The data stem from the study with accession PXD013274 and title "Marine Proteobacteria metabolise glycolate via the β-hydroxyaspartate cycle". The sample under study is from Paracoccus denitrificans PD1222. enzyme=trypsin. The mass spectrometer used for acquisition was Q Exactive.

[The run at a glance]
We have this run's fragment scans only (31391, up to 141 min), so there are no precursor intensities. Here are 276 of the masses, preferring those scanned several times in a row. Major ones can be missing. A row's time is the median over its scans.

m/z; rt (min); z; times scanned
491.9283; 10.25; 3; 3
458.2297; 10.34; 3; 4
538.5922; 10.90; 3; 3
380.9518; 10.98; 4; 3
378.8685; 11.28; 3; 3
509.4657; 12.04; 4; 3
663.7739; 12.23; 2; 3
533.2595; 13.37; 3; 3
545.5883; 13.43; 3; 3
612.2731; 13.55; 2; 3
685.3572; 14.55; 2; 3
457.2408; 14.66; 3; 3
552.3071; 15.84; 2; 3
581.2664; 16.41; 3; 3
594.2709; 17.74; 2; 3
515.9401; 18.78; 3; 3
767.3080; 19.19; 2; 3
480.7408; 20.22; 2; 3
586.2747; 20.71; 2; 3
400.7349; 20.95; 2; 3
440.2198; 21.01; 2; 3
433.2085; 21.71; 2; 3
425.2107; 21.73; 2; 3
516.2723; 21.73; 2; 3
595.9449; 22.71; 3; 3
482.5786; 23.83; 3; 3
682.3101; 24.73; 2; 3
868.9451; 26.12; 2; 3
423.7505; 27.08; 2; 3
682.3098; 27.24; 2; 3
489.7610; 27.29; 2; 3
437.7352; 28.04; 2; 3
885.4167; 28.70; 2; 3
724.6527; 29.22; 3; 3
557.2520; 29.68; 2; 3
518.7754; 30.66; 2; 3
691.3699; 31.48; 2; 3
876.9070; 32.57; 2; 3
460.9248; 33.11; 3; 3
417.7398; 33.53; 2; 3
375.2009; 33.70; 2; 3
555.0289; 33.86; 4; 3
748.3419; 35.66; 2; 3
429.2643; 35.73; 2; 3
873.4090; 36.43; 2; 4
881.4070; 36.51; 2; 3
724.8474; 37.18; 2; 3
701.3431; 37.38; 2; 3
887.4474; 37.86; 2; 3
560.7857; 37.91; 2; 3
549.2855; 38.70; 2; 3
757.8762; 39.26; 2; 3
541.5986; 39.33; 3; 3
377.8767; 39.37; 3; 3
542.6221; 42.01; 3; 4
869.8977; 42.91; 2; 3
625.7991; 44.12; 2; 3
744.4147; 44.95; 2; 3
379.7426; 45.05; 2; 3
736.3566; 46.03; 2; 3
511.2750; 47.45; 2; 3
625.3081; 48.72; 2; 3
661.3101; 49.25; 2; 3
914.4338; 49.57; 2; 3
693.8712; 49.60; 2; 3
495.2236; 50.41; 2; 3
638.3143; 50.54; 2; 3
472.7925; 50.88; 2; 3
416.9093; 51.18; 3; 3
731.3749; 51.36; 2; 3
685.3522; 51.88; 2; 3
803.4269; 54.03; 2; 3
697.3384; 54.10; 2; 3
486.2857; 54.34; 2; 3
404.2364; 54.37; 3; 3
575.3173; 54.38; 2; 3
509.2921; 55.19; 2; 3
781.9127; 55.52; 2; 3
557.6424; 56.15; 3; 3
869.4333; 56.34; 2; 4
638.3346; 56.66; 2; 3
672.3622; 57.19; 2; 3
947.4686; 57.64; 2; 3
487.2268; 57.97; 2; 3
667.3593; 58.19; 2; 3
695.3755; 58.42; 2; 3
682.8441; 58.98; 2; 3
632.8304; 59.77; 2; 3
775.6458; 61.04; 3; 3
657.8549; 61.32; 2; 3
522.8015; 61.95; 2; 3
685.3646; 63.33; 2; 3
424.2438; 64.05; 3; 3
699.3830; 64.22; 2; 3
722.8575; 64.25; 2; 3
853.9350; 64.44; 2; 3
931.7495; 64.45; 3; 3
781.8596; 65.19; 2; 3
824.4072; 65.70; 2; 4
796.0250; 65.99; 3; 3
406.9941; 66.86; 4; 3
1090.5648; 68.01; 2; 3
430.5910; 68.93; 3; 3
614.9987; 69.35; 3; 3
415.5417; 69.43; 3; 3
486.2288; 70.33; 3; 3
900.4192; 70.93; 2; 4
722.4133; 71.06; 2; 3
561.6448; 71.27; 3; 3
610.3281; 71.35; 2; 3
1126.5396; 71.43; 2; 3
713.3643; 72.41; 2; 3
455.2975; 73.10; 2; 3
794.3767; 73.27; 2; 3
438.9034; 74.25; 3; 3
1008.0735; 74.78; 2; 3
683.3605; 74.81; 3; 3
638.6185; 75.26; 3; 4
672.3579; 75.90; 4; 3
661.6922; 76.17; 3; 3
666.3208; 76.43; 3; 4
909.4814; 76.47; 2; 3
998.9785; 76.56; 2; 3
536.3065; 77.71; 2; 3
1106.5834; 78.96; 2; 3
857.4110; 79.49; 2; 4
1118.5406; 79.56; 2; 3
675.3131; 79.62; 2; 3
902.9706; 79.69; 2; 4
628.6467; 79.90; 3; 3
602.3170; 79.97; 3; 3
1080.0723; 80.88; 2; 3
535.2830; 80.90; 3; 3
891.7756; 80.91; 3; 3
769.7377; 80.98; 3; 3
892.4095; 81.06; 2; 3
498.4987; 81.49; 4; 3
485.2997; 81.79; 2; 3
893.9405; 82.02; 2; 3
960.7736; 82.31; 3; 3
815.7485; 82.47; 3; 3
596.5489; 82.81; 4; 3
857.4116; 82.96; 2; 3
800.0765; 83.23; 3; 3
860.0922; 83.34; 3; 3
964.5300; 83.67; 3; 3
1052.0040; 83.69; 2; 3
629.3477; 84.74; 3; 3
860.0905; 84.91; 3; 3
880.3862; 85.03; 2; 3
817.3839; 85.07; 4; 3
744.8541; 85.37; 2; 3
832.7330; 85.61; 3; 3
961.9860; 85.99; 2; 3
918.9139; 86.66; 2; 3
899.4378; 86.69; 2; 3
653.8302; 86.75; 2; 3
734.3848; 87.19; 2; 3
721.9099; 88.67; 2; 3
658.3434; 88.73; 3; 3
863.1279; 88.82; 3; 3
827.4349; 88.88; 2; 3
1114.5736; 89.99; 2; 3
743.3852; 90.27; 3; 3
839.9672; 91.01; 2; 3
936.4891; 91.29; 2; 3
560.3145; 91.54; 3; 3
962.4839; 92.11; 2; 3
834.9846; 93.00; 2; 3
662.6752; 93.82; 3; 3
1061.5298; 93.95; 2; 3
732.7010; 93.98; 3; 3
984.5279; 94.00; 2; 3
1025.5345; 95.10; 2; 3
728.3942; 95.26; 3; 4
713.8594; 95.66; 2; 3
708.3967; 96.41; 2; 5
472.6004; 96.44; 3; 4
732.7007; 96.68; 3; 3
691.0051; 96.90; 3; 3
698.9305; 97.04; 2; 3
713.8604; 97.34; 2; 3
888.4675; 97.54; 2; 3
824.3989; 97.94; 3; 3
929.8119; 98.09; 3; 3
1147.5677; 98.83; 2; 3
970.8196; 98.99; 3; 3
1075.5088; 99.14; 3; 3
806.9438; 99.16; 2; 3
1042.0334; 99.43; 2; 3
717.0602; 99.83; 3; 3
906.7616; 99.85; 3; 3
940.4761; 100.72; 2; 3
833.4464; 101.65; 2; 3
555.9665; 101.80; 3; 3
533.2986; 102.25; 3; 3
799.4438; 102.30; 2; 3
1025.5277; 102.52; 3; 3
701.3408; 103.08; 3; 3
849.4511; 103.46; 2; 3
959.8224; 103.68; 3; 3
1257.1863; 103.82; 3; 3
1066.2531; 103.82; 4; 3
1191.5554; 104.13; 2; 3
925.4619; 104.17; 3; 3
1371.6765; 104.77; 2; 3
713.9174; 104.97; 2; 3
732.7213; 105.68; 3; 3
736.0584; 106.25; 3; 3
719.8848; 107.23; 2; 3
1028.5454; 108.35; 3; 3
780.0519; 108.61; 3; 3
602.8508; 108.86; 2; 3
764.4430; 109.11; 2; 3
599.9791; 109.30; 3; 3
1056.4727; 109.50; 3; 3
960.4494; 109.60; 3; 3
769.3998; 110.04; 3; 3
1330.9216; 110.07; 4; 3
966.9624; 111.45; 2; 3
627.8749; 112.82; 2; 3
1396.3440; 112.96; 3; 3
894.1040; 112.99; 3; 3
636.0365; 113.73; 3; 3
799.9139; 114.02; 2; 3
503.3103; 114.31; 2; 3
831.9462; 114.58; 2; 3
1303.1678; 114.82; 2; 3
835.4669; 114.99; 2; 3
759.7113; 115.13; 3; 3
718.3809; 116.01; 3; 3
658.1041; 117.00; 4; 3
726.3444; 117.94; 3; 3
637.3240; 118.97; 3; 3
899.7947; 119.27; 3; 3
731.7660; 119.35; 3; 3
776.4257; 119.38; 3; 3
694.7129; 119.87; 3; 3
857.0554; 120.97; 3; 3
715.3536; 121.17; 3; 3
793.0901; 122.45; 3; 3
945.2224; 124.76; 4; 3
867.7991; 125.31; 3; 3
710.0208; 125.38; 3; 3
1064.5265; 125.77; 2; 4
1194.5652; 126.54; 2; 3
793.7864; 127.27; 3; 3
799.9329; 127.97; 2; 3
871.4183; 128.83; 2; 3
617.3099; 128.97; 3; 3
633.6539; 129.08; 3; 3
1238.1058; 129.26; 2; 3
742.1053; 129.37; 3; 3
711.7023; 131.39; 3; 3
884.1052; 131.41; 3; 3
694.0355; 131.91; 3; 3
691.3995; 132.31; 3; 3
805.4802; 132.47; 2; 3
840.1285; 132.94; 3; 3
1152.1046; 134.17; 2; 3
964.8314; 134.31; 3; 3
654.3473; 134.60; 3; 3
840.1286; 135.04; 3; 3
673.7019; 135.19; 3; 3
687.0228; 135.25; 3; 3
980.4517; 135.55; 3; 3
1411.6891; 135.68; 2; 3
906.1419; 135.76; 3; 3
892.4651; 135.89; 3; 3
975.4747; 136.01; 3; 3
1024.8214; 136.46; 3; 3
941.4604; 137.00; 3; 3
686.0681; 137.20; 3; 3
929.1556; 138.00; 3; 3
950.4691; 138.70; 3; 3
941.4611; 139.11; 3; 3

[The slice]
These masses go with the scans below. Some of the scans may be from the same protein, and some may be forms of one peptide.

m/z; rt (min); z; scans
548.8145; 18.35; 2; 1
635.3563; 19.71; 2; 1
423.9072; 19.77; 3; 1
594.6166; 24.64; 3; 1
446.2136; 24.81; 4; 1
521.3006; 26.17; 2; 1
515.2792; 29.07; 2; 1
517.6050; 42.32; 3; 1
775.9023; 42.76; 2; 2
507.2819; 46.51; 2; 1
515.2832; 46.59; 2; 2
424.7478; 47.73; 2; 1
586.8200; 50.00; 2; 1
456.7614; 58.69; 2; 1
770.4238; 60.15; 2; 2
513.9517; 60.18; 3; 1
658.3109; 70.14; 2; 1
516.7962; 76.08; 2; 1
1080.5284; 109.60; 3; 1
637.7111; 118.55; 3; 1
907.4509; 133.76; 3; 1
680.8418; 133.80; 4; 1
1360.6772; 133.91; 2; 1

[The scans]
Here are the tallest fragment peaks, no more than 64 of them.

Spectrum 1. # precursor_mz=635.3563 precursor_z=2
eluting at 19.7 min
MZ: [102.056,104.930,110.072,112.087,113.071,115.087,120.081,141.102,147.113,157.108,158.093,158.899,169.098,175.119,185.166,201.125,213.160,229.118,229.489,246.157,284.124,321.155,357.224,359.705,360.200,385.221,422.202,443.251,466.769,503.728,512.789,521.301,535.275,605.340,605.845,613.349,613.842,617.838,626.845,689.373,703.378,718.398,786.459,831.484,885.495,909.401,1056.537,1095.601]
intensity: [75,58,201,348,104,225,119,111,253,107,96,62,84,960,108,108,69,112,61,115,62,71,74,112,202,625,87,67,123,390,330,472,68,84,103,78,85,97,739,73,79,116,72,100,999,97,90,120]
Proposed peptide: VERPVHITYR
ID confidence: 99%
Annotated peaks: immonium E (102.056) | immonium H (110.072) | immonium R-NH3 (112.087) | y1-H2O (157.108) | y1-NH3 (158.093) | y1 (175.119) | a2 (201.125) | b2 (229.118) | y2-NH3 (321.155) | a3 (357.224) | b6(2+) (359.705) | b3 (385.221) | y3-NH3 (422.202) | y7(2+) (443.251) | b8(2+) (466.769) | y8-NH3(2+) (512.789) | y8(2+) (521.301) | precursor-NH3(2+) (626.845) | y5 (689.373) | b6 (718.398) | b7 (831.484) | y7 (885.495) | b9 (1095.601)

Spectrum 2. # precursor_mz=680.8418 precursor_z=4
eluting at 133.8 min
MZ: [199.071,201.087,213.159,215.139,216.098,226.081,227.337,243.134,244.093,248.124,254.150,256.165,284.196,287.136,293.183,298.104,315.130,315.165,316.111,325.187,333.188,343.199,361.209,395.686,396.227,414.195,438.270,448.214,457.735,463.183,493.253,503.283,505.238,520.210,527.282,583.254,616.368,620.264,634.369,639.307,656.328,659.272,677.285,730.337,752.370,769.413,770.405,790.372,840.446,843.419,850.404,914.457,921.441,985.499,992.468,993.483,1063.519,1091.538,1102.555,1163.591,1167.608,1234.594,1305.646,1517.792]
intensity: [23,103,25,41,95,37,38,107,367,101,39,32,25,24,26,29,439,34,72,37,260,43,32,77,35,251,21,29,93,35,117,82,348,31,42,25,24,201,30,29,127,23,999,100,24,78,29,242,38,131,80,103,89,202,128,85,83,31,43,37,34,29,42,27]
Proposed peptide: NEAVIEIAGDDAVAHIAAAVLGDGDTGR
ID confidence: 99%
Annotated peaks: int. EA (201.087) | int. VI (213.159) | int. IE-CO (215.139) | a2 (216.098) | b2-H2O (226.081) | int. IE (243.134) | b2 (244.093) | int. IAA (256.165) | int. AVI (284.196) | a3 (287.136) | b3-NH3 (298.104) | b3 (315.130) | y3 (333.188) | y8(2+) (395.686) | b4 (414.195) | y4 (448.214) | y5 (505.238) | b5 (527.282) | y6 (620.264) | b6-NH3 (639.307) | b6 (656.328) | y7-H2O (659.272) | y7 (677.285) | b7 (769.413) | y8 (790.372) | b8 (840.446) | y12 (1102.555)

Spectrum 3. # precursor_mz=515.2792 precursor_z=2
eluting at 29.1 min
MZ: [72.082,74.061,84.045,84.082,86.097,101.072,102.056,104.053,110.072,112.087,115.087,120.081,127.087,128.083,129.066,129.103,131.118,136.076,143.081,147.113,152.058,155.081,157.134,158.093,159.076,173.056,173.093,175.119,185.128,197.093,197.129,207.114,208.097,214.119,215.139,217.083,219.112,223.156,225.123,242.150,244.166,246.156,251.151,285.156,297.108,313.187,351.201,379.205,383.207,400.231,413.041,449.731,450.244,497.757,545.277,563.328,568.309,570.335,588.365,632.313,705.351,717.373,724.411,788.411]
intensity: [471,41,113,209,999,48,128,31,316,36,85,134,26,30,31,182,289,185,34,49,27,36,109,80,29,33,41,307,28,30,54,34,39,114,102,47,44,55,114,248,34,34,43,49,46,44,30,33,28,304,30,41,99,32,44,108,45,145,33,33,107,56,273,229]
Proposed peptide: LQAM[+15.9949]GLPGAR
ID confidence: 99%
Annotated peaks: immonium Q-NH3 (84.045) | immonium L/I (86.097) | immonium Q (101.072) | immonium M (104.053) | immonium R-NH3 (112.087) | y1-NH3 (158.093) | y1 (175.119) | b2-NH3 (225.123) | b2 (242.150) | y2 (246.156) | b3 (313.187) | y4-NH3 (383.207) | y4 (400.231) | y6 (570.335) | y7 (717.373) | y8-CH4SO (724.411) | y8 (788.411)

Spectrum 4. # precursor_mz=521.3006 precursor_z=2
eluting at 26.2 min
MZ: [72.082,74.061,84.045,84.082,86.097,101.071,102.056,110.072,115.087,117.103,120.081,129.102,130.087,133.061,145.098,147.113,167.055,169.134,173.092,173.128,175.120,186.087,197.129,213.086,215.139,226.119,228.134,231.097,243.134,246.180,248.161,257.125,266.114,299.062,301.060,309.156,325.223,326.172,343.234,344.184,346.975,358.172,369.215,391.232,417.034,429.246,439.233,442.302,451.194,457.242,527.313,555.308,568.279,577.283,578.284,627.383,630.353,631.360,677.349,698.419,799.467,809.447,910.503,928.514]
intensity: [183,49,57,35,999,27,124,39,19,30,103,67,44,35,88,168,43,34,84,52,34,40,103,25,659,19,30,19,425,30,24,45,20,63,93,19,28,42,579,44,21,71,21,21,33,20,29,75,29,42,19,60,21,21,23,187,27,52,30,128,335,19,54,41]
Proposed peptide: LETAGQVPVK
ID confidence: 99%
Annotated peaks: immonium V (72.082) | immonium T (74.061) | immonium E-H2O (84.045) | immonium K-NH3 (84.082) | immonium L/I (86.097) | immonium Q (101.071) | immonium E (102.056) | y1-H2O (129.102) | y1-NH3 (130.087) | int. TA-CO (145.098) | y1 (147.113) | int. VP-CO (169.134) | int. TA (173.092) | int. GQ (186.087) | int. VP (197.129) | int. ET-H2O (213.086) | a2 (215.139) | int. QV (228.134) | int. ET (231.097) | b2 (243.134) | y2 (246.180) | int. AGQ (257.125) | y3-H2O (325.223) | b3-H2O (326.172) | y3 (343.234) | b3 (344.184) | int. TAGQ (358.172) | y8-H2O(2+) (391.232) | y4 (442.302) | y6 (627.383) | y7 (698.419) | y8 (799.467) | y9-H2O (910.503) | y9 (928.514)

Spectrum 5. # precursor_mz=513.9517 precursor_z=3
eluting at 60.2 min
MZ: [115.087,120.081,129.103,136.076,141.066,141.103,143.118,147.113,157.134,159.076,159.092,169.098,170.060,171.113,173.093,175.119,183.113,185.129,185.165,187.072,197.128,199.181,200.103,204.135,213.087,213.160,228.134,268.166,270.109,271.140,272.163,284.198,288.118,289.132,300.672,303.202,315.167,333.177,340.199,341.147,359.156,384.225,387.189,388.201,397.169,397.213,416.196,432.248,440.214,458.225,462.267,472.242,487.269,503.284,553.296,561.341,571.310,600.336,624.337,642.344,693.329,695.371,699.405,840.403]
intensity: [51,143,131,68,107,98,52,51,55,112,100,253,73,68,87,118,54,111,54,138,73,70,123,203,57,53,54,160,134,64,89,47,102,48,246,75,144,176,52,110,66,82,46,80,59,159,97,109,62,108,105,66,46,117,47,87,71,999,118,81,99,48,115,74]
Proposed peptide: ADTAVLAAQVPAVEGK
ID confidence: 99%
Annotated peaks: y1-H2O (129.103) | int. PA-CO (141.103) | int. AV-CO (143.118) | y1 (147.113) | int. LA-CO (157.134) | a2 (159.076) | int. PA (169.098) | int. AV (171.113) | int. TA (173.093) | int. LA (185.129) | int. VL-CO (185.165) | b2 (187.072) | int. VP (197.128) | int. AQ (200.103) | y2 (204.135) | int. VL (213.160) | int. QV (228.134) | int. VPA (268.166) | b3-H2O (270.109) | int. AAQ (271.140) | int. TAV (272.163) | int. AVL (284.198) | b3 (288.118) | y6(2+) (300.672) | y3-H2O (315.167) | y3 (333.177) | b4-H2O (341.147) | b4 (359.156) | int. LAAQ (384.225) | int. DTAV (387.189) | y4 (432.248) | b5-H2O (440.214) | b5 (458.225) | y5 (503.284) | b6-H2O (553.296) | b6 (571.310) | y6 (600.336) | b7-H2O (624.337) | b7 (642.344) | b8-H2O (695.371) | y7 (699.405)

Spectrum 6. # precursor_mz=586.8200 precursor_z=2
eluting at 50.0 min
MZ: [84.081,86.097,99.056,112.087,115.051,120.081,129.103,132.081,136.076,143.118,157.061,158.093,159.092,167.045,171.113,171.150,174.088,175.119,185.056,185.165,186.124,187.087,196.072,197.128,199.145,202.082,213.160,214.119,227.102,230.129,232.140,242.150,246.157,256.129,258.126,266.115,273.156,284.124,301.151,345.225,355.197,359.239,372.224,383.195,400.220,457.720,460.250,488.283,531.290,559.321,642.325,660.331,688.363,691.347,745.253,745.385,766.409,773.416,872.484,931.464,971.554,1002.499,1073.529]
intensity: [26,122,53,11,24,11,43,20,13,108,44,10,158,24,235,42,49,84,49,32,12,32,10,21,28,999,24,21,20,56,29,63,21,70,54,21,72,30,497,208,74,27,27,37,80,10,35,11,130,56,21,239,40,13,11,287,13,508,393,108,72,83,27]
Proposed peptide: SNVVIEADLGR
ID confidence: 99%
Annotated peaks: immonium L/I (86.097) | immonium R-NH3 (112.087) | int. LG-CO (143.118) | y1-NH3 (158.093) | int. LG (171.113) | int. VV-CO (171.150) | a2 (174.088) | y1 (175.119) | b2-NH3 (185.056) | int. VI-CO (185.165) | int. NV-CO (186.124) | int. VV (199.145) | b2 (202.082) | int. VI (213.160) | int. NV (214.119) | y2 (232.140) | a3 (273.156) | b3-NH3 (284.124) | b3 (301.151) | y3 (345.225) | a4 (372.224) | b4-NH3 (383.195) | b4 (400.220) | y4 (460.250) | y5 (531.290) | y6-H2O (642.325) | y6 (660.331) | y7 (773.416) | y8 (872.484) | y9 (971.554)

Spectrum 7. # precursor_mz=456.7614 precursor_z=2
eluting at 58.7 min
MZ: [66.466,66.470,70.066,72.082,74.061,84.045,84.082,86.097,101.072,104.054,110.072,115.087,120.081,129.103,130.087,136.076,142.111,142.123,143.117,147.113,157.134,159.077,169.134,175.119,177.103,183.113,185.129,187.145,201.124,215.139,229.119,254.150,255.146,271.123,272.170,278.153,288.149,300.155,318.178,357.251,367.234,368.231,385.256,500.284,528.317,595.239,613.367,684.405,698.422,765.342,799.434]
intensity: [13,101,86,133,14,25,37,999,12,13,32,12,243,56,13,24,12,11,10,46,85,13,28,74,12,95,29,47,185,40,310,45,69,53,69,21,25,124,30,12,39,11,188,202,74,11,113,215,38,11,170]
Proposed peptide: LDALDLPR
ID confidence: 99%
Annotated peaks: immonium P (70.066) | immonium L/I (86.097) | int. AL-CO (157.134) | y1 (175.119) | int. AL (185.129) | a2 (201.124) | b2 (229.119) | y2-NH3 (255.146) | y2 (272.170) | b3 (300.155) | y3-NH3 (368.231) | y3 (385.256) | y4 (500.284) | y5 (613.367) | y6 (684.405) | y7 (799.434)

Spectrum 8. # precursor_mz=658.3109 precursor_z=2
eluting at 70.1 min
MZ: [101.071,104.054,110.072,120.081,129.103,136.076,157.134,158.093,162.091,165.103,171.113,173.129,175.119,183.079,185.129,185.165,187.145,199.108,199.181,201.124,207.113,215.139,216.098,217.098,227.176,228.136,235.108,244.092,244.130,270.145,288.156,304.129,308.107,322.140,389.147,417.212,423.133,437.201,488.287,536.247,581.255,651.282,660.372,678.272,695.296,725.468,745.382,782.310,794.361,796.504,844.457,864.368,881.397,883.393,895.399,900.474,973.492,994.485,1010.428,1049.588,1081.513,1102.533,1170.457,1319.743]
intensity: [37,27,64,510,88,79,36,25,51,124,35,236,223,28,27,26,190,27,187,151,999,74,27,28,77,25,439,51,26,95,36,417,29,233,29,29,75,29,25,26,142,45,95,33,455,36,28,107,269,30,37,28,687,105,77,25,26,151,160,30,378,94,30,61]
Proposed peptide: SFSLSVNGSMMR
ID confidence: 99%
Annotated peaks: immonium M (104.054) | immonium F (120.081) | y1-NH3 (158.093) | int. SL-CO (173.129) | y1 (175.119) | int. SL (201.124) | a2 (207.113) | b2-H2O (217.098) | b2 (235.108) | int. SLS-H2O (270.145) | int. SLS (288.156) | b3-H2O (304.129) | b3 (322.140) | b4-H2O (417.212) | y3 (437.201) | y5 (581.255) | y6-NH3 (678.272) | y6 (695.296) | y7 (794.361) | y8-NH3 (864.368) | y8 (881.397) | y9 (994.485) | y10 (1081.513)

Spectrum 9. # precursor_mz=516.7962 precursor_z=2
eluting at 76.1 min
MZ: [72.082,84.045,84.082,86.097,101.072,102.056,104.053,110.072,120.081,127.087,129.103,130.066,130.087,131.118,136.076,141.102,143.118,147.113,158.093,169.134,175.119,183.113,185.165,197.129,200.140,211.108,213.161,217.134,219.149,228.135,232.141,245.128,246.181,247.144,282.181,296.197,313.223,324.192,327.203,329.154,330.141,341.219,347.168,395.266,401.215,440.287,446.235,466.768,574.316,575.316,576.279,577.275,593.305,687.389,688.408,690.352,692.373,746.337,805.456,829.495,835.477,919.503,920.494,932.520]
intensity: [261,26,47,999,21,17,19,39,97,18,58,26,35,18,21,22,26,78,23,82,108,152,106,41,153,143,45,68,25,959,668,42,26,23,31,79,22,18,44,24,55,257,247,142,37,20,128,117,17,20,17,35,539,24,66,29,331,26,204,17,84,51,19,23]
Proposed peptide: LNLVFVDGR
ID confidence: 99%
Annotated peaks: immonium V (72.082) | immonium L/I (86.097) | immonium F (120.081) | y1-NH3 (158.093) | y1 (175.119) | int. LV-CO (185.165) | a2 (200.140) | b2-NH3 (211.108) | int. LV (213.161) | int. VF-CO (219.149) | b2 (228.135) | y2 (232.141) | int. VF (247.144) | a3 (313.223) | b3-NH3 (324.192) | int. NLV (327.203) | y3-H2O (329.154) | y3-NH3 (330.141) | b3 (341.219) | y3 (347.168) | b4 (440.287) | y4 (446.235) | y5-NH3 (576.279) | y5 (593.305) | y6 (692.373) | y7 (805.456) | y8 (919.503)

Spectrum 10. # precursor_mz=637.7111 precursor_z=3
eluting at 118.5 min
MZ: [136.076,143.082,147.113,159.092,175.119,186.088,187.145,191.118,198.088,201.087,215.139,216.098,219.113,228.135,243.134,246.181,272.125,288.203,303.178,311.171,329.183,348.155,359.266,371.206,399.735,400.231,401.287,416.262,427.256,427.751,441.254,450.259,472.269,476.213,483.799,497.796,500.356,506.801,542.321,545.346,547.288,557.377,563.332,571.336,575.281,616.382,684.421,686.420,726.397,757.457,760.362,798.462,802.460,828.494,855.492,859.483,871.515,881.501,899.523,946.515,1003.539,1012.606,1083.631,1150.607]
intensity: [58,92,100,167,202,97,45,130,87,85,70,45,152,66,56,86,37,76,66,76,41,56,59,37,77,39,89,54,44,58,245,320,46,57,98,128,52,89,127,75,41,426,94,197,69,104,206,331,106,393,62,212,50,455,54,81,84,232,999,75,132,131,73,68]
Proposed peptide: RPFAVLNTLAAAEGVLIR
ID confidence: 99%
Annotated peaks: int. AA (143.082) | y1 (175.119) | int. TL-CO (187.145) | int. NT-H2O (198.088) | int. AE (201.087) | int. TL (215.139) | int. NT (216.098) | int. LN (228.135) | int. AAE (272.125) | y2 (288.203) | int. LNT-H2O (311.171) | int. LNT (329.183) | b7(2+) (399.735) | y3 (401.287) | b8-H2O(2+) (441.254) | b8(2+) (450.259) | b4 (472.269) | b9-H2O(2+) (497.796) | y4 (500.356) | b9(2+) (506.801) | b10(2+) (542.321) | y5 (557.377) | b5 (571.336) | b6 (684.421) | y6 (686.420) | y7 (757.457) | b7 (798.462) | y8 (828.494) | b8-H2O (881.501) | b10 (1083.631)
Apparently also in the isolation window: FAEAGVGQFGSGWAWLVK, charge 3, m/z 637.32; its peaks: y1 (147.113) | b2 (219.113) | y2 (246.181) | b3 (348.155) | y3 (359.266) | b5 (476.213) | y4 (545.346) | b6 (575.281) | y5 (616.382) | b8 (760.362) | y6 (802.460) | y7 (859.483) | y8 (946.515) | y9 (1003.539) | y10 (1150.607)

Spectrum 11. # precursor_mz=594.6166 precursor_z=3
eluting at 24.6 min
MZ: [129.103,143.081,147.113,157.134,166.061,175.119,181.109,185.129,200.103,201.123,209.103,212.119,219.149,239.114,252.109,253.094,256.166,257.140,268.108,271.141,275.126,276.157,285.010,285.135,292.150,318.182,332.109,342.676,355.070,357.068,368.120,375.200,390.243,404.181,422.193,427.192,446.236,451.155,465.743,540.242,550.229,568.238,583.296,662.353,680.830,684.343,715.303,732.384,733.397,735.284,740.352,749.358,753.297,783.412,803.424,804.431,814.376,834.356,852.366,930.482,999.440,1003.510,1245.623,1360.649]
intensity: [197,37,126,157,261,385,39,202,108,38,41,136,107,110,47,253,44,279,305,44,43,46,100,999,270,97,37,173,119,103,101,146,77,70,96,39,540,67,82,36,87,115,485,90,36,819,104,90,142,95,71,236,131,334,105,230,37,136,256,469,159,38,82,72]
Proposed peptide: FHHDDTVFVTHAAER
ID confidence: 99%
Annotated peaks: int. AA (143.081) | y1 (175.119) | int. HA-CO (181.109) | int. TV (201.123) | int. HA (209.103) | int. TH (239.114) | int. HD (253.094) | a2 (257.140) | int. HH (275.126) | b2 (285.135) | y5(2+) (292.150) | int. DDT (332.109) | y6(2+) (342.676) | int. HDD (368.120) | y3 (375.200) | b3-H2O (404.181) | b3 (422.193) | y4 (446.236) | y8(2+) (465.743) | y5 (583.296) | y12(2+) (680.830) | y6 (684.343) | b6-H2O (735.284) | y13-H2O(2+) (740.352) | y13(2+) (749.358) | b6 (753.297) | y7 (783.412) | b7-H2O (834.356) | b7 (852.366) | y8 (930.482) | b8 (999.440) | y11 (1245.623) | y12 (1360.649)

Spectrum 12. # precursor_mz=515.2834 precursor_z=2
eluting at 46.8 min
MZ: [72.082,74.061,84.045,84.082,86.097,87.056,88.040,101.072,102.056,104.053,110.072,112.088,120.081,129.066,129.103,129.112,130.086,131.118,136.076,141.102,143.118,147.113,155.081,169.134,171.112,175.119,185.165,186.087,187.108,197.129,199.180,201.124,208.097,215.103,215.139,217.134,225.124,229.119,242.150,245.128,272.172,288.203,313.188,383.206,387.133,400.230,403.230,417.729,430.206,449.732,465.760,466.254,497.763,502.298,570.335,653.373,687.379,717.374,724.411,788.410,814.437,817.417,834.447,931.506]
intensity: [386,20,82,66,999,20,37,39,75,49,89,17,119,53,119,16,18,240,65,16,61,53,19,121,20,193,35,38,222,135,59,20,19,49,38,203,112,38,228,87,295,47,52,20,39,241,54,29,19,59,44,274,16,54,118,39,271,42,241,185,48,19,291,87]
The same precursor as scan 3, but 18 min later. The peaks in common include scan 3's b2, b3, y1, y4, y6, y7 and y8.
Proposed peptide: LQAM[+15.9949]GLPGAR
ID confidence: 90%
Annotated peaks: immonium Q-NH3 (84.045) | immonium L/I (86.097) | immonium Q (101.072) | immonium M (104.053) | immonium R-NH3 (112.088) | y1 (175.119) | b2-NH3 (225.124) | b2 (242.150) | b3 (313.188) | y4-NH3 (383.206) | y4 (400.230) | y6 (570.335) | y7-CH4SO (653.373) | y7 (717.374) | y8-CH4SO (724.411) | y8 (788.410)

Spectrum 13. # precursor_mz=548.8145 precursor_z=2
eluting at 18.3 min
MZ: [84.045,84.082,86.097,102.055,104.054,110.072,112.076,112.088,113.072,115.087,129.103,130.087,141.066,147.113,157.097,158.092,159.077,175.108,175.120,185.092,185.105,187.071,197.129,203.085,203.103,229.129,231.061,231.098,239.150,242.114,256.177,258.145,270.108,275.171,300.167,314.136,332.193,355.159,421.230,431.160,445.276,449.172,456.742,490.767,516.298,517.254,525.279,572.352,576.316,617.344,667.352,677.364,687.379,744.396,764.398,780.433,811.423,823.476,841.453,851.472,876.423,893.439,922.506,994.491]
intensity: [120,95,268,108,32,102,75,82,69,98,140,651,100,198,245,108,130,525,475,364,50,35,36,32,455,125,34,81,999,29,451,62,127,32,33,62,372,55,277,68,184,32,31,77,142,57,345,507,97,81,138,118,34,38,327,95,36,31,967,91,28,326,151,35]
Proposed peptide: VRPGDAALAAR
ID confidence: 99%
Annotated peaks: immonium L/I (86.097) | immonium R-NH3 (112.088) | y1-NH3 (158.092) | int. DA-CO (159.077) | y1 (175.120) | int. DA (187.071) | y2-NH3 (229.129) | b2-NH3 (239.150) | b2 (256.177) | int. PGD (270.108) | y3-NH3 (300.167) | y9(2+) (421.230) | y10-NH3(2+) (490.767) | b5 (525.279) | y6 (572.352) | b7 (667.352) | y7 (687.379) | y8 (744.396) | b8 (780.433) | a9 (823.476) | y9 (841.453) | b9 (851.472) | b10 (922.506)
Apparently also in the isolation window: TTESTMIGQK, charge 2, m/z 548.27; its peaks: y1 (147.113) | b2 (203.103) | y2 (275.171) | y3 (332.193) | y4 (445.276) | y5 (576.316) | y6 (677.364) | y7 (764.398) | y8 (893.439) | y9 (994.491)

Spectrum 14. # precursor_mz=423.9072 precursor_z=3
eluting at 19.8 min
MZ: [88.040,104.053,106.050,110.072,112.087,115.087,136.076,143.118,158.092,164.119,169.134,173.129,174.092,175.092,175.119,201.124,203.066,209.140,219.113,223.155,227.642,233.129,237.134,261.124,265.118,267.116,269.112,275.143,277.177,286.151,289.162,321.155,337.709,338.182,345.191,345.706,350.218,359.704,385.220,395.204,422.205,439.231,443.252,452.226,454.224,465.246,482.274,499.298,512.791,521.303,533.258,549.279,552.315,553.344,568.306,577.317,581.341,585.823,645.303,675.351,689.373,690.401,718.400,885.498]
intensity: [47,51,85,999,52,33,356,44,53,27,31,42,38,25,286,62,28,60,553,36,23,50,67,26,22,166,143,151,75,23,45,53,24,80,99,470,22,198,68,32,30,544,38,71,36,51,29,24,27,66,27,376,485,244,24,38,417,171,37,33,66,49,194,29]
Same neutral mass as scan 1, at another charge and at about the same time. The peaks in common include that scan's b3, b6, b6(2+), y1, y5, y7, y7(2+) and y8(2+).
Proposed peptide: VERPVHITYR
ID confidence: 99%
Annotated peaks: immonium H (110.072) | immonium R-NH3 (112.087) | immonium Y (136.076) | y1-NH3 (158.092) | y1 (175.119) | a2 (201.124) | int. VH-CO (209.140) | b4-NH3(2+) (233.129) | int. VH (237.134) | int. TY (265.118) | int. ER (286.151) | y2-NH3 (321.155) | y2 (338.182) | y5(2+) (345.191) | int. VHI (350.218) | b6(2+) (359.704) | b3 (385.220) | y3-NH3 (422.205) | y3 (439.231) | y7(2+) (443.252) | b4-NH3 (465.246) | b4 (482.274) | y8-NH3(2+) (512.791) | y8(2+) (521.303) | y4 (552.315) | a5 (553.344) | b5 (581.341) | y9(2+) (585.823) | y5 (689.373) | a6 (690.401) | b6 (718.400) | y7 (885.498)

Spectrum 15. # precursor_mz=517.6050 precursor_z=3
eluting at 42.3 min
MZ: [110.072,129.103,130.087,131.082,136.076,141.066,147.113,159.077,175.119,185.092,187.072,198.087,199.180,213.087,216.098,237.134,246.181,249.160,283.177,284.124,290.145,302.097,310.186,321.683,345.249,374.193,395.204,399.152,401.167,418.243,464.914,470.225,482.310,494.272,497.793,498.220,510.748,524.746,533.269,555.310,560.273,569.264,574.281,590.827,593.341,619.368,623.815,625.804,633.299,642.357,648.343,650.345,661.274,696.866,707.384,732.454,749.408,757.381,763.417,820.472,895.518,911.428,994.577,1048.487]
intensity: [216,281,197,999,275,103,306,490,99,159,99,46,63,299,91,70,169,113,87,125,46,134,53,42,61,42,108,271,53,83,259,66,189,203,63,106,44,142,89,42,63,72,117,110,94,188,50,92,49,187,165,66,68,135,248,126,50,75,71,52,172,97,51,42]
Proposed peptide: SAPDADVYLHHVVK
ID confidence: 99%
Annotated peaks: immonium H (110.072) | y1-H2O (129.103) | y1-NH3 (130.087) | a2 (131.082) | immonium Y (136.076) | b2-H2O (141.066) | y1 (147.113) | b2 (159.077) | int. PD-CO (185.092) | int. DA (187.072) | int. PD (213.087) | int. HV (237.134) | y2 (246.181) | int. APD (284.124) | int. DAD (302.097) | y5(2+) (310.186) | y3 (345.249) | int. HHV (374.193) | int. PDAD (399.152) | int. DADV (401.167) | y12(3+) (464.914) | y4 (482.310) | y8(2+) (497.793) | int. PDADV (498.220) | y9(2+) (555.310) | y10(2+) (590.827) | y5 (619.368) | y11(2+) (648.343) | y12(2+) (696.866) | y6 (732.454) | y7 (895.518) | y8 (994.577)
Apparently also in the isolation window: GGTLNVVGYR, charge 2, m/z 518.28; its peaks: y1 (175.119) | b3 (216.098) | y3 (395.204) | y4 (494.272) | y5 (593.341) | y6 (707.384) | y7 (820.472)

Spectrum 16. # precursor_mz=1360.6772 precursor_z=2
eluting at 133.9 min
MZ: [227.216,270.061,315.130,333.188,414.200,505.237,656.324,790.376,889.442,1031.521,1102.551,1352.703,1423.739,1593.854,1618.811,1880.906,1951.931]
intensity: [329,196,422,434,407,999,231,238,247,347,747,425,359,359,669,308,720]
The same neutral mass as scan 2, at another charge and at about the same time. Shared peaks include scan 2's b3, b4, b6, y3, y5, y8 and y12.
Proposed peptide: NEAVIEIAGDDAVAHIAAAVLGDGDTGR
ID confidence: 99%
Annotated peaks: b3 (315.130) | y3 (333.188) | b4 (414.200) | y5 (505.237) | b6 (656.324) | y8 (790.376) | y9 (889.442) | y11 (1031.521) | y12 (1102.551) | y14 (1352.703) | y15 (1423.739) | y17 (1593.854) | b16 (1618.811) | y20 (1880.906) | y21 (1951.931)

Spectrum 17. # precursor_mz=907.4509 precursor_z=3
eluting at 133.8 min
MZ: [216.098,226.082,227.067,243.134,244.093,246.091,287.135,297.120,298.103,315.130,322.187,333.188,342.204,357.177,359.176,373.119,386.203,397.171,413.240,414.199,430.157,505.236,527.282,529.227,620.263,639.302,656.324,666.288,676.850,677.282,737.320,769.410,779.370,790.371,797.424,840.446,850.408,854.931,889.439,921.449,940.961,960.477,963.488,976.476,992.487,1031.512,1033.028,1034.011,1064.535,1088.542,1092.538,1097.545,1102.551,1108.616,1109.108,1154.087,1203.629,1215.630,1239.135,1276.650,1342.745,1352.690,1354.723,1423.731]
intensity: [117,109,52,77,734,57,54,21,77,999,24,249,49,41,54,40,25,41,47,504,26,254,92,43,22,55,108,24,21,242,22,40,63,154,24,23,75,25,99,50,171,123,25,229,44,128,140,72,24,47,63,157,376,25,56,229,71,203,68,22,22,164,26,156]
The same neutral mass as scan 2, at another charge and at about the same time. The peaks in common include that scan's b7, b8, y3, y5, y6, y7, y8 and y12.
Proposed peptide: NEAVIEIAGDDAVAHIAAAVLGDGDTGR
ID confidence: 99%
Annotated peaks: a2 (216.098) | b2-H2O (226.082) | b2-NH3 (227.067) | int. IE (243.134) | b2 (244.093) | a3 (287.135) | b3-H2O (297.120) | b3-NH3 (298.103) | b3 (315.130) | int. AHI (322.187) | y3 (333.188) | int. VIE (342.204) | int. IAGD (357.177) | a4 (386.203) | b4-NH3 (397.171) | int. EAVI (413.240) | b4 (414.199) | y5 (505.236) | b5 (527.282) | y6 (620.263) | b6-NH3 (639.302) | b6 (656.324) | y14(2+) (676.850) | y7 (677.282) | b7 (769.410) | y8 (790.371) | y17(2+) (797.424) | b8 (840.446) | y18(2+) (854.931) | y9 (889.439) | y20(2+) (940.961) | y10 (960.477) | y21(2+) (976.476) | y11 (1031.512) | y22(2+) (1033.028) | y23-H2O(2+) (1088.542) | y23(2+) (1097.545) | y12 (1102.551) | y24(2+) (1154.087) | y25(2+) (1203.629) | y13 (1215.630) | y26(2+) (1239.135) | y14 (1352.690) | y15 (1423.731)

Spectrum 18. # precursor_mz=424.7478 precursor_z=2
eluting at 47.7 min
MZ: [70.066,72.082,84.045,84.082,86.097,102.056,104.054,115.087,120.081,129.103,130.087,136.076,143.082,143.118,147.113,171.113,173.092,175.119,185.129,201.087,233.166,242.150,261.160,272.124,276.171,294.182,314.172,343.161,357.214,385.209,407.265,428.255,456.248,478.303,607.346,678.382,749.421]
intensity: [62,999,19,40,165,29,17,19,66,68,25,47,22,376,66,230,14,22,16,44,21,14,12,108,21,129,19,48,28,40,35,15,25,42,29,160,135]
Proposed peptide: VAAEALFK
ID confidence: 99%
Annotated peaks: immonium V (72.082) | immonium E-H2O (84.045) | immonium K-NH3 (84.082) | immonium L/I (86.097) | immonium E (102.056) | int. AA-CO (115.087) | immonium F (120.081) | y1-H2O (129.103) | y1-NH3 (130.087) | int. AA (143.082) | a2 (143.118) | y1 (147.113) | b2 (171.113) | int. AE-CO (173.092) | int. AL (185.129) | int. AE (201.087) | int. LF-CO (233.166) | b3 (242.150) | int. LF (261.160) | int. AAE (272.124) | y2-H2O (276.171) | y2 (294.182) | int. EAL (314.172) | int. AAEA (343.161) | int. AEAL (385.209) | y3 (407.265) | y4 (478.303) | y5 (607.346) | y6 (678.382) | y7 (749.421)

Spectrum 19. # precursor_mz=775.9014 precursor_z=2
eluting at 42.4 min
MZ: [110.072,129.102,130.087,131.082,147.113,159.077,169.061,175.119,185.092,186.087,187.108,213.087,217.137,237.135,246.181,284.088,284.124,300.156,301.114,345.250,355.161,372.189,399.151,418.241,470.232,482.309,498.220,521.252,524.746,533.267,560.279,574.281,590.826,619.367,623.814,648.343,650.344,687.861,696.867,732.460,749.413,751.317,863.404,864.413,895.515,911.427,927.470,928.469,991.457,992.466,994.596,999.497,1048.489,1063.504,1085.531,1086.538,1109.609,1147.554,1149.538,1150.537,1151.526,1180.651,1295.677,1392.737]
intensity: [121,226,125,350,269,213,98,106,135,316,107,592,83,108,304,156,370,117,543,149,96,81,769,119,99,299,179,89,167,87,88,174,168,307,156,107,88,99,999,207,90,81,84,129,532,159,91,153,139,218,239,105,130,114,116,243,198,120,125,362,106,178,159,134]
Same neutral mass as scan 15, at another charge and at about the same time. Recurring here: that scan's y2, y3, y4, y5, y7, y10(2+), y11(2+) and y12(2+).
Proposed peptide: SAPDADVYLHHVVK
ID confidence: 99%
Annotated peaks: immonium H (110.072) | y1-H2O (129.102) | y1-NH3 (130.087) | a2 (131.082) | y1 (147.113) | b2 (159.077) | int. PD-CO (185.092) | int. PD (213.087) | int. HV (237.135) | y2 (246.181) | int. APD (284.124) | y3 (345.250) | int. APDA (355.161) | int. PDAD (399.151) | y4 (482.309) | int. PDADV (498.220) | y10(2+) (590.826) | y5 (619.367) | y11(2+) (648.343) | y12-H2O(2+) (687.861) | y12(2+) (696.867) | y7 (895.515) | y9 (1109.609) | y10 (1180.651) | y11 (1295.677) | y12 (1392.737)
Apparently also in the isolation window: GQDVSAGALNDAM[+15.9949]QR, charge 2, m/z 774.86; its peaks: y1 (175.119) | b2 (186.087) | b3 (301.114) | y4 (521.252) | y7 (863.404) | y9 (991.457) | y11 (1149.538)

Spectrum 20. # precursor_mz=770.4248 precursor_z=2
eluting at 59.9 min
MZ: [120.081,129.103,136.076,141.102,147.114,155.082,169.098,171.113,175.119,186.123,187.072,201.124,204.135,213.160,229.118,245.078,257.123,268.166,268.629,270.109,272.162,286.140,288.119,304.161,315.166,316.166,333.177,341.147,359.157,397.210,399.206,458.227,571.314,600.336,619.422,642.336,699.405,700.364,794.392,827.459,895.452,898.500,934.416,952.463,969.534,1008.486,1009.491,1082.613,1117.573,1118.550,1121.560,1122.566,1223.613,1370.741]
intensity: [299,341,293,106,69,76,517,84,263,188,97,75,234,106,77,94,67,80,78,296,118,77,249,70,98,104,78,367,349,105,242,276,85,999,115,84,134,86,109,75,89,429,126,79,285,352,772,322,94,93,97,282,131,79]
The same neutral mass as scan 5, at another charge and at about the same time. Shared peaks include that scan's b5, b6, b7, y1, y2, y3, y6 and y7.
Proposed peptide: ADTAVLAAQVPAVEGK
ID confidence: 99%
Annotated peaks: y1-H2O (129.103) | int. PA-CO (141.102) | y1 (147.114) | int. PA (169.098) | int. AV (171.113) | y2-H2O (186.123) | b2 (187.072) | int. VE-CO (201.124) | y2 (204.135) | int. VL (213.160) | int. VE (229.118) | int. VPA (268.166) | b3-H2O (270.109) | int. TAV (272.162) | int. VEG (286.140) | b3 (288.119) | y3-H2O (315.166) | y3 (333.177) | b4-H2O (341.147) | b4 (359.157) | int. PAVE (397.210) | b5 (458.227) | b6 (571.314) | y6 (600.336) | b7 (642.336) | y7 (699.405) | y8 (827.459) | y9 (898.500) | y10 (969.534) | y11 (1082.613)

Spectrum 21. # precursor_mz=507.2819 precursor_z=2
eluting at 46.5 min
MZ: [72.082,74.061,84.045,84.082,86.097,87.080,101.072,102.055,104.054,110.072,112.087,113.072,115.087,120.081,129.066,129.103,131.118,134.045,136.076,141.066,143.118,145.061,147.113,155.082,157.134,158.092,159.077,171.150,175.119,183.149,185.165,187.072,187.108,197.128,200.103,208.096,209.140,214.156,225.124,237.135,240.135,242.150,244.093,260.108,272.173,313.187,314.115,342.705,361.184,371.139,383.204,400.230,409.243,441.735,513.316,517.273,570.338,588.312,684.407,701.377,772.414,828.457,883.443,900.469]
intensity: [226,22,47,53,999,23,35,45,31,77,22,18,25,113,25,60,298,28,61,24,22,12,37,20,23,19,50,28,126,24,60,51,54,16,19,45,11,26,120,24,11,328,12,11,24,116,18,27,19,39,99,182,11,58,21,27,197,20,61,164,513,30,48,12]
Against scan 3, the neutral mass is about 15.99 Da lighter. Shared peaks include scan 3's b2, b3, y1, y4 and y6. Shifted by that mass: that scan's y7 to 701.377, y8 to 772.414.
Proposed peptide: LQAMGLPGAR
ID confidence: 99%
Annotated peaks: immonium Q-NH3 (84.045) | immonium L/I (86.097) | immonium Q (101.072) | immonium M (104.054) | immonium R-NH3 (112.087) | int. GA (129.066) | int. PG (155.082) | y1-NH3 (158.092) | y1 (175.119) | int. QA (200.103) | a2 (214.156) | b2-NH3 (225.124) | b2 (242.150) | int. AMG (260.108) | b3 (313.187) | y4-NH3 (383.204) | y4 (400.230) | y5 (513.316) | y6 (570.338) | y7 (701.377) | y8 (772.414) | y9-NH3 (883.443) | y9 (900.469)

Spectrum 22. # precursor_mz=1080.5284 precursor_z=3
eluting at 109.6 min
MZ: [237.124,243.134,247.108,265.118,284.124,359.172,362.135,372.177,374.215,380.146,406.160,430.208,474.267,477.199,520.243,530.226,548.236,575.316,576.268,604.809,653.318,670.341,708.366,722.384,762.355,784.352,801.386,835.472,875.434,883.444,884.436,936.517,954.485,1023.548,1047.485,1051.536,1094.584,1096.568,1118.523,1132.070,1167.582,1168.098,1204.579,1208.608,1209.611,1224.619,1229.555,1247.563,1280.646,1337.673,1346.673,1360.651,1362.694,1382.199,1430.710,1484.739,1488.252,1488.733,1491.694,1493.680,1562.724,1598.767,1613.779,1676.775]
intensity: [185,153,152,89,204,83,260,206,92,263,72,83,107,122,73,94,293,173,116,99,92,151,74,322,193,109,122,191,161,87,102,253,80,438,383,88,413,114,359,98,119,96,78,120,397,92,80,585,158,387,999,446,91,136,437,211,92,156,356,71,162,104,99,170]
Proposed peptide: YTDPAPFNAARPEPVEFGADASTLFTGIER
ID confidence: 99%
Annotated peaks: a2 (237.124) | int. IE (243.134) | b2-H2O (247.108) | b2 (265.118) | int. DPA (284.124) | int. PFN (359.172) | b3-H2O (362.135) | b3 (380.146) | int. APFN (430.208) | y4 (474.267) | b4 (477.199) | a5 (520.243) | b5-H2O (530.226) | b5 (548.236) | y5 (575.316) | y6 (722.384) | y7 (835.472) | y8 (936.517) | y9 (1023.548) | y10 (1094.584) | y21(2+) (1132.070) | y22(2+) (1167.582) | b11 (1204.579) | y11 (1209.611) | y23(2+) (1224.619) | y12 (1280.646) | y13 (1337.673) | y25(2+) (1346.673) | y26(2+) (1382.199) | y27(2+) (1430.710) | y14 (1484.739) | y15 (1613.779)

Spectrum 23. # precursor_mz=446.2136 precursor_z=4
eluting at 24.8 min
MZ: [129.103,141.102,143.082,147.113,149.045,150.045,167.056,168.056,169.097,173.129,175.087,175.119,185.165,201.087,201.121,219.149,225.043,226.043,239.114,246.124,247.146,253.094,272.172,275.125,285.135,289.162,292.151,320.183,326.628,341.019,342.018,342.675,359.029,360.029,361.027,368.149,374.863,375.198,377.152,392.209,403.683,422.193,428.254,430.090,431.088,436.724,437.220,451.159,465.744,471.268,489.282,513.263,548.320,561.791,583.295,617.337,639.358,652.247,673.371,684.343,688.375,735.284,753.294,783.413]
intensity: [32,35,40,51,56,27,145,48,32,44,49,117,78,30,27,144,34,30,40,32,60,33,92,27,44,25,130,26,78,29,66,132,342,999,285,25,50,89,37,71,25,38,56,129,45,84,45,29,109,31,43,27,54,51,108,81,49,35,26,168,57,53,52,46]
Same neutral mass as scan 11, at another charge and at about the same time. Shared peaks include that scan's y1, y3, y5, y5(2+), y6, y6(2+), y7 and y8(2+).
Proposed peptide: FHHDDTVFVTHAAER
ID confidence: 99%
Annotated peaks: y1 (175.119) | b2 (285.135) | y5(2+) (292.151) | b5(2+) (326.628) | y6(2+) (342.675) | b6-H2O(2+) (368.149) | y3 (375.198) | b6(2+) (377.152) | y7(2+) (392.209) | b3 (422.193) | y8(2+) (465.744) | y5 (583.295) | b5 (652.247) | y6 (684.343) | b6-H2O (735.284) | b6 (753.294) | y7 (783.413)

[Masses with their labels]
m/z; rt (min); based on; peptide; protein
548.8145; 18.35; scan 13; VRPGDAALAAR; SufBD protein (A1B939)
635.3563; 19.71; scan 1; VERPVHITYR; SufBD protein (A1B939)
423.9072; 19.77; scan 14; VERPVHITYR; SufBD protein (A1B939)
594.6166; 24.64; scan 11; FHHDDTVFVTHAAER; SufBD protein (A1B939)
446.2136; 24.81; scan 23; FHHDDTVFVTHAAER; SufBD protein (A1B939)
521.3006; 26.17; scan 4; LETAGQVPVK; SufBD protein (A1B939)
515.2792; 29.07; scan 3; LQAM[+15.9949]GLPGAR; SufBD protein (A1B939)
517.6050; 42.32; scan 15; SAPDADVYLHHVVK; SufBD protein (A1B939)
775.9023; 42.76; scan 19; SAPDADVYLHHVVK; SufBD protein (A1B939)
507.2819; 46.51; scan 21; LQAMGLPGAR; SufBD protein (A1B939)
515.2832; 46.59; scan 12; LQAM[+15.9949]GLPGAR; SufBD protein (A1B939)
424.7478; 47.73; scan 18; VAAEALFK; SufBD protein (A1B939)
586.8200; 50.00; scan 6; SNVVIEADLGR; SufBD protein (A1B939)
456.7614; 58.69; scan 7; LDALDLPR; SufBD protein (A1B939)
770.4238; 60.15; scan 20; ADTAVLAAQVPAVEGK; SufBD protein (A1B939)
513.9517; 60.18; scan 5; ADTAVLAAQVPAVEGK; SufBD protein (A1B939)
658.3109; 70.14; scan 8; SFSLSVNGSMMR; SufBD protein (A1B939)
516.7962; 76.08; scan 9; LNLVFVDGR; SufBD protein (A1B939)
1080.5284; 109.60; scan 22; YTDPAPFNAARPEPVEFGADASTLFTGIER; SufBD protein (A1B939)
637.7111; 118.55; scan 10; RPFAVLNTLAAAEGVLIR; SufBD protein (A1B939)
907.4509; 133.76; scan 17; NEAVIEIAGDDAVAHIAAAVLGDGDTGR; SufBD protein (A1B939)
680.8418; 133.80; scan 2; NEAVIEIAGDDAVAHIAAAVLGDGDTGR; SufBD protein (A1B939)
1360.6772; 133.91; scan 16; NEAVIEIAGDDAVAHIAAAVLGDGDTGR; SufBD protein (A1B939)

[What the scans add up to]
- Scans 1, 2, 3, 4, 5, 6, 7, 8, 9, 10, 11, 12, 13, 14, 15, 16, 17, 18, 19, 20, 21, 22 and 23: 15 peptides of SufBD protein (Pden_3967, A1B939). These scans cover residues 2-36, 51-60, 66-104, 141-168, 173-182, 184-197, 216-226 and 252-314 of its 448 residues.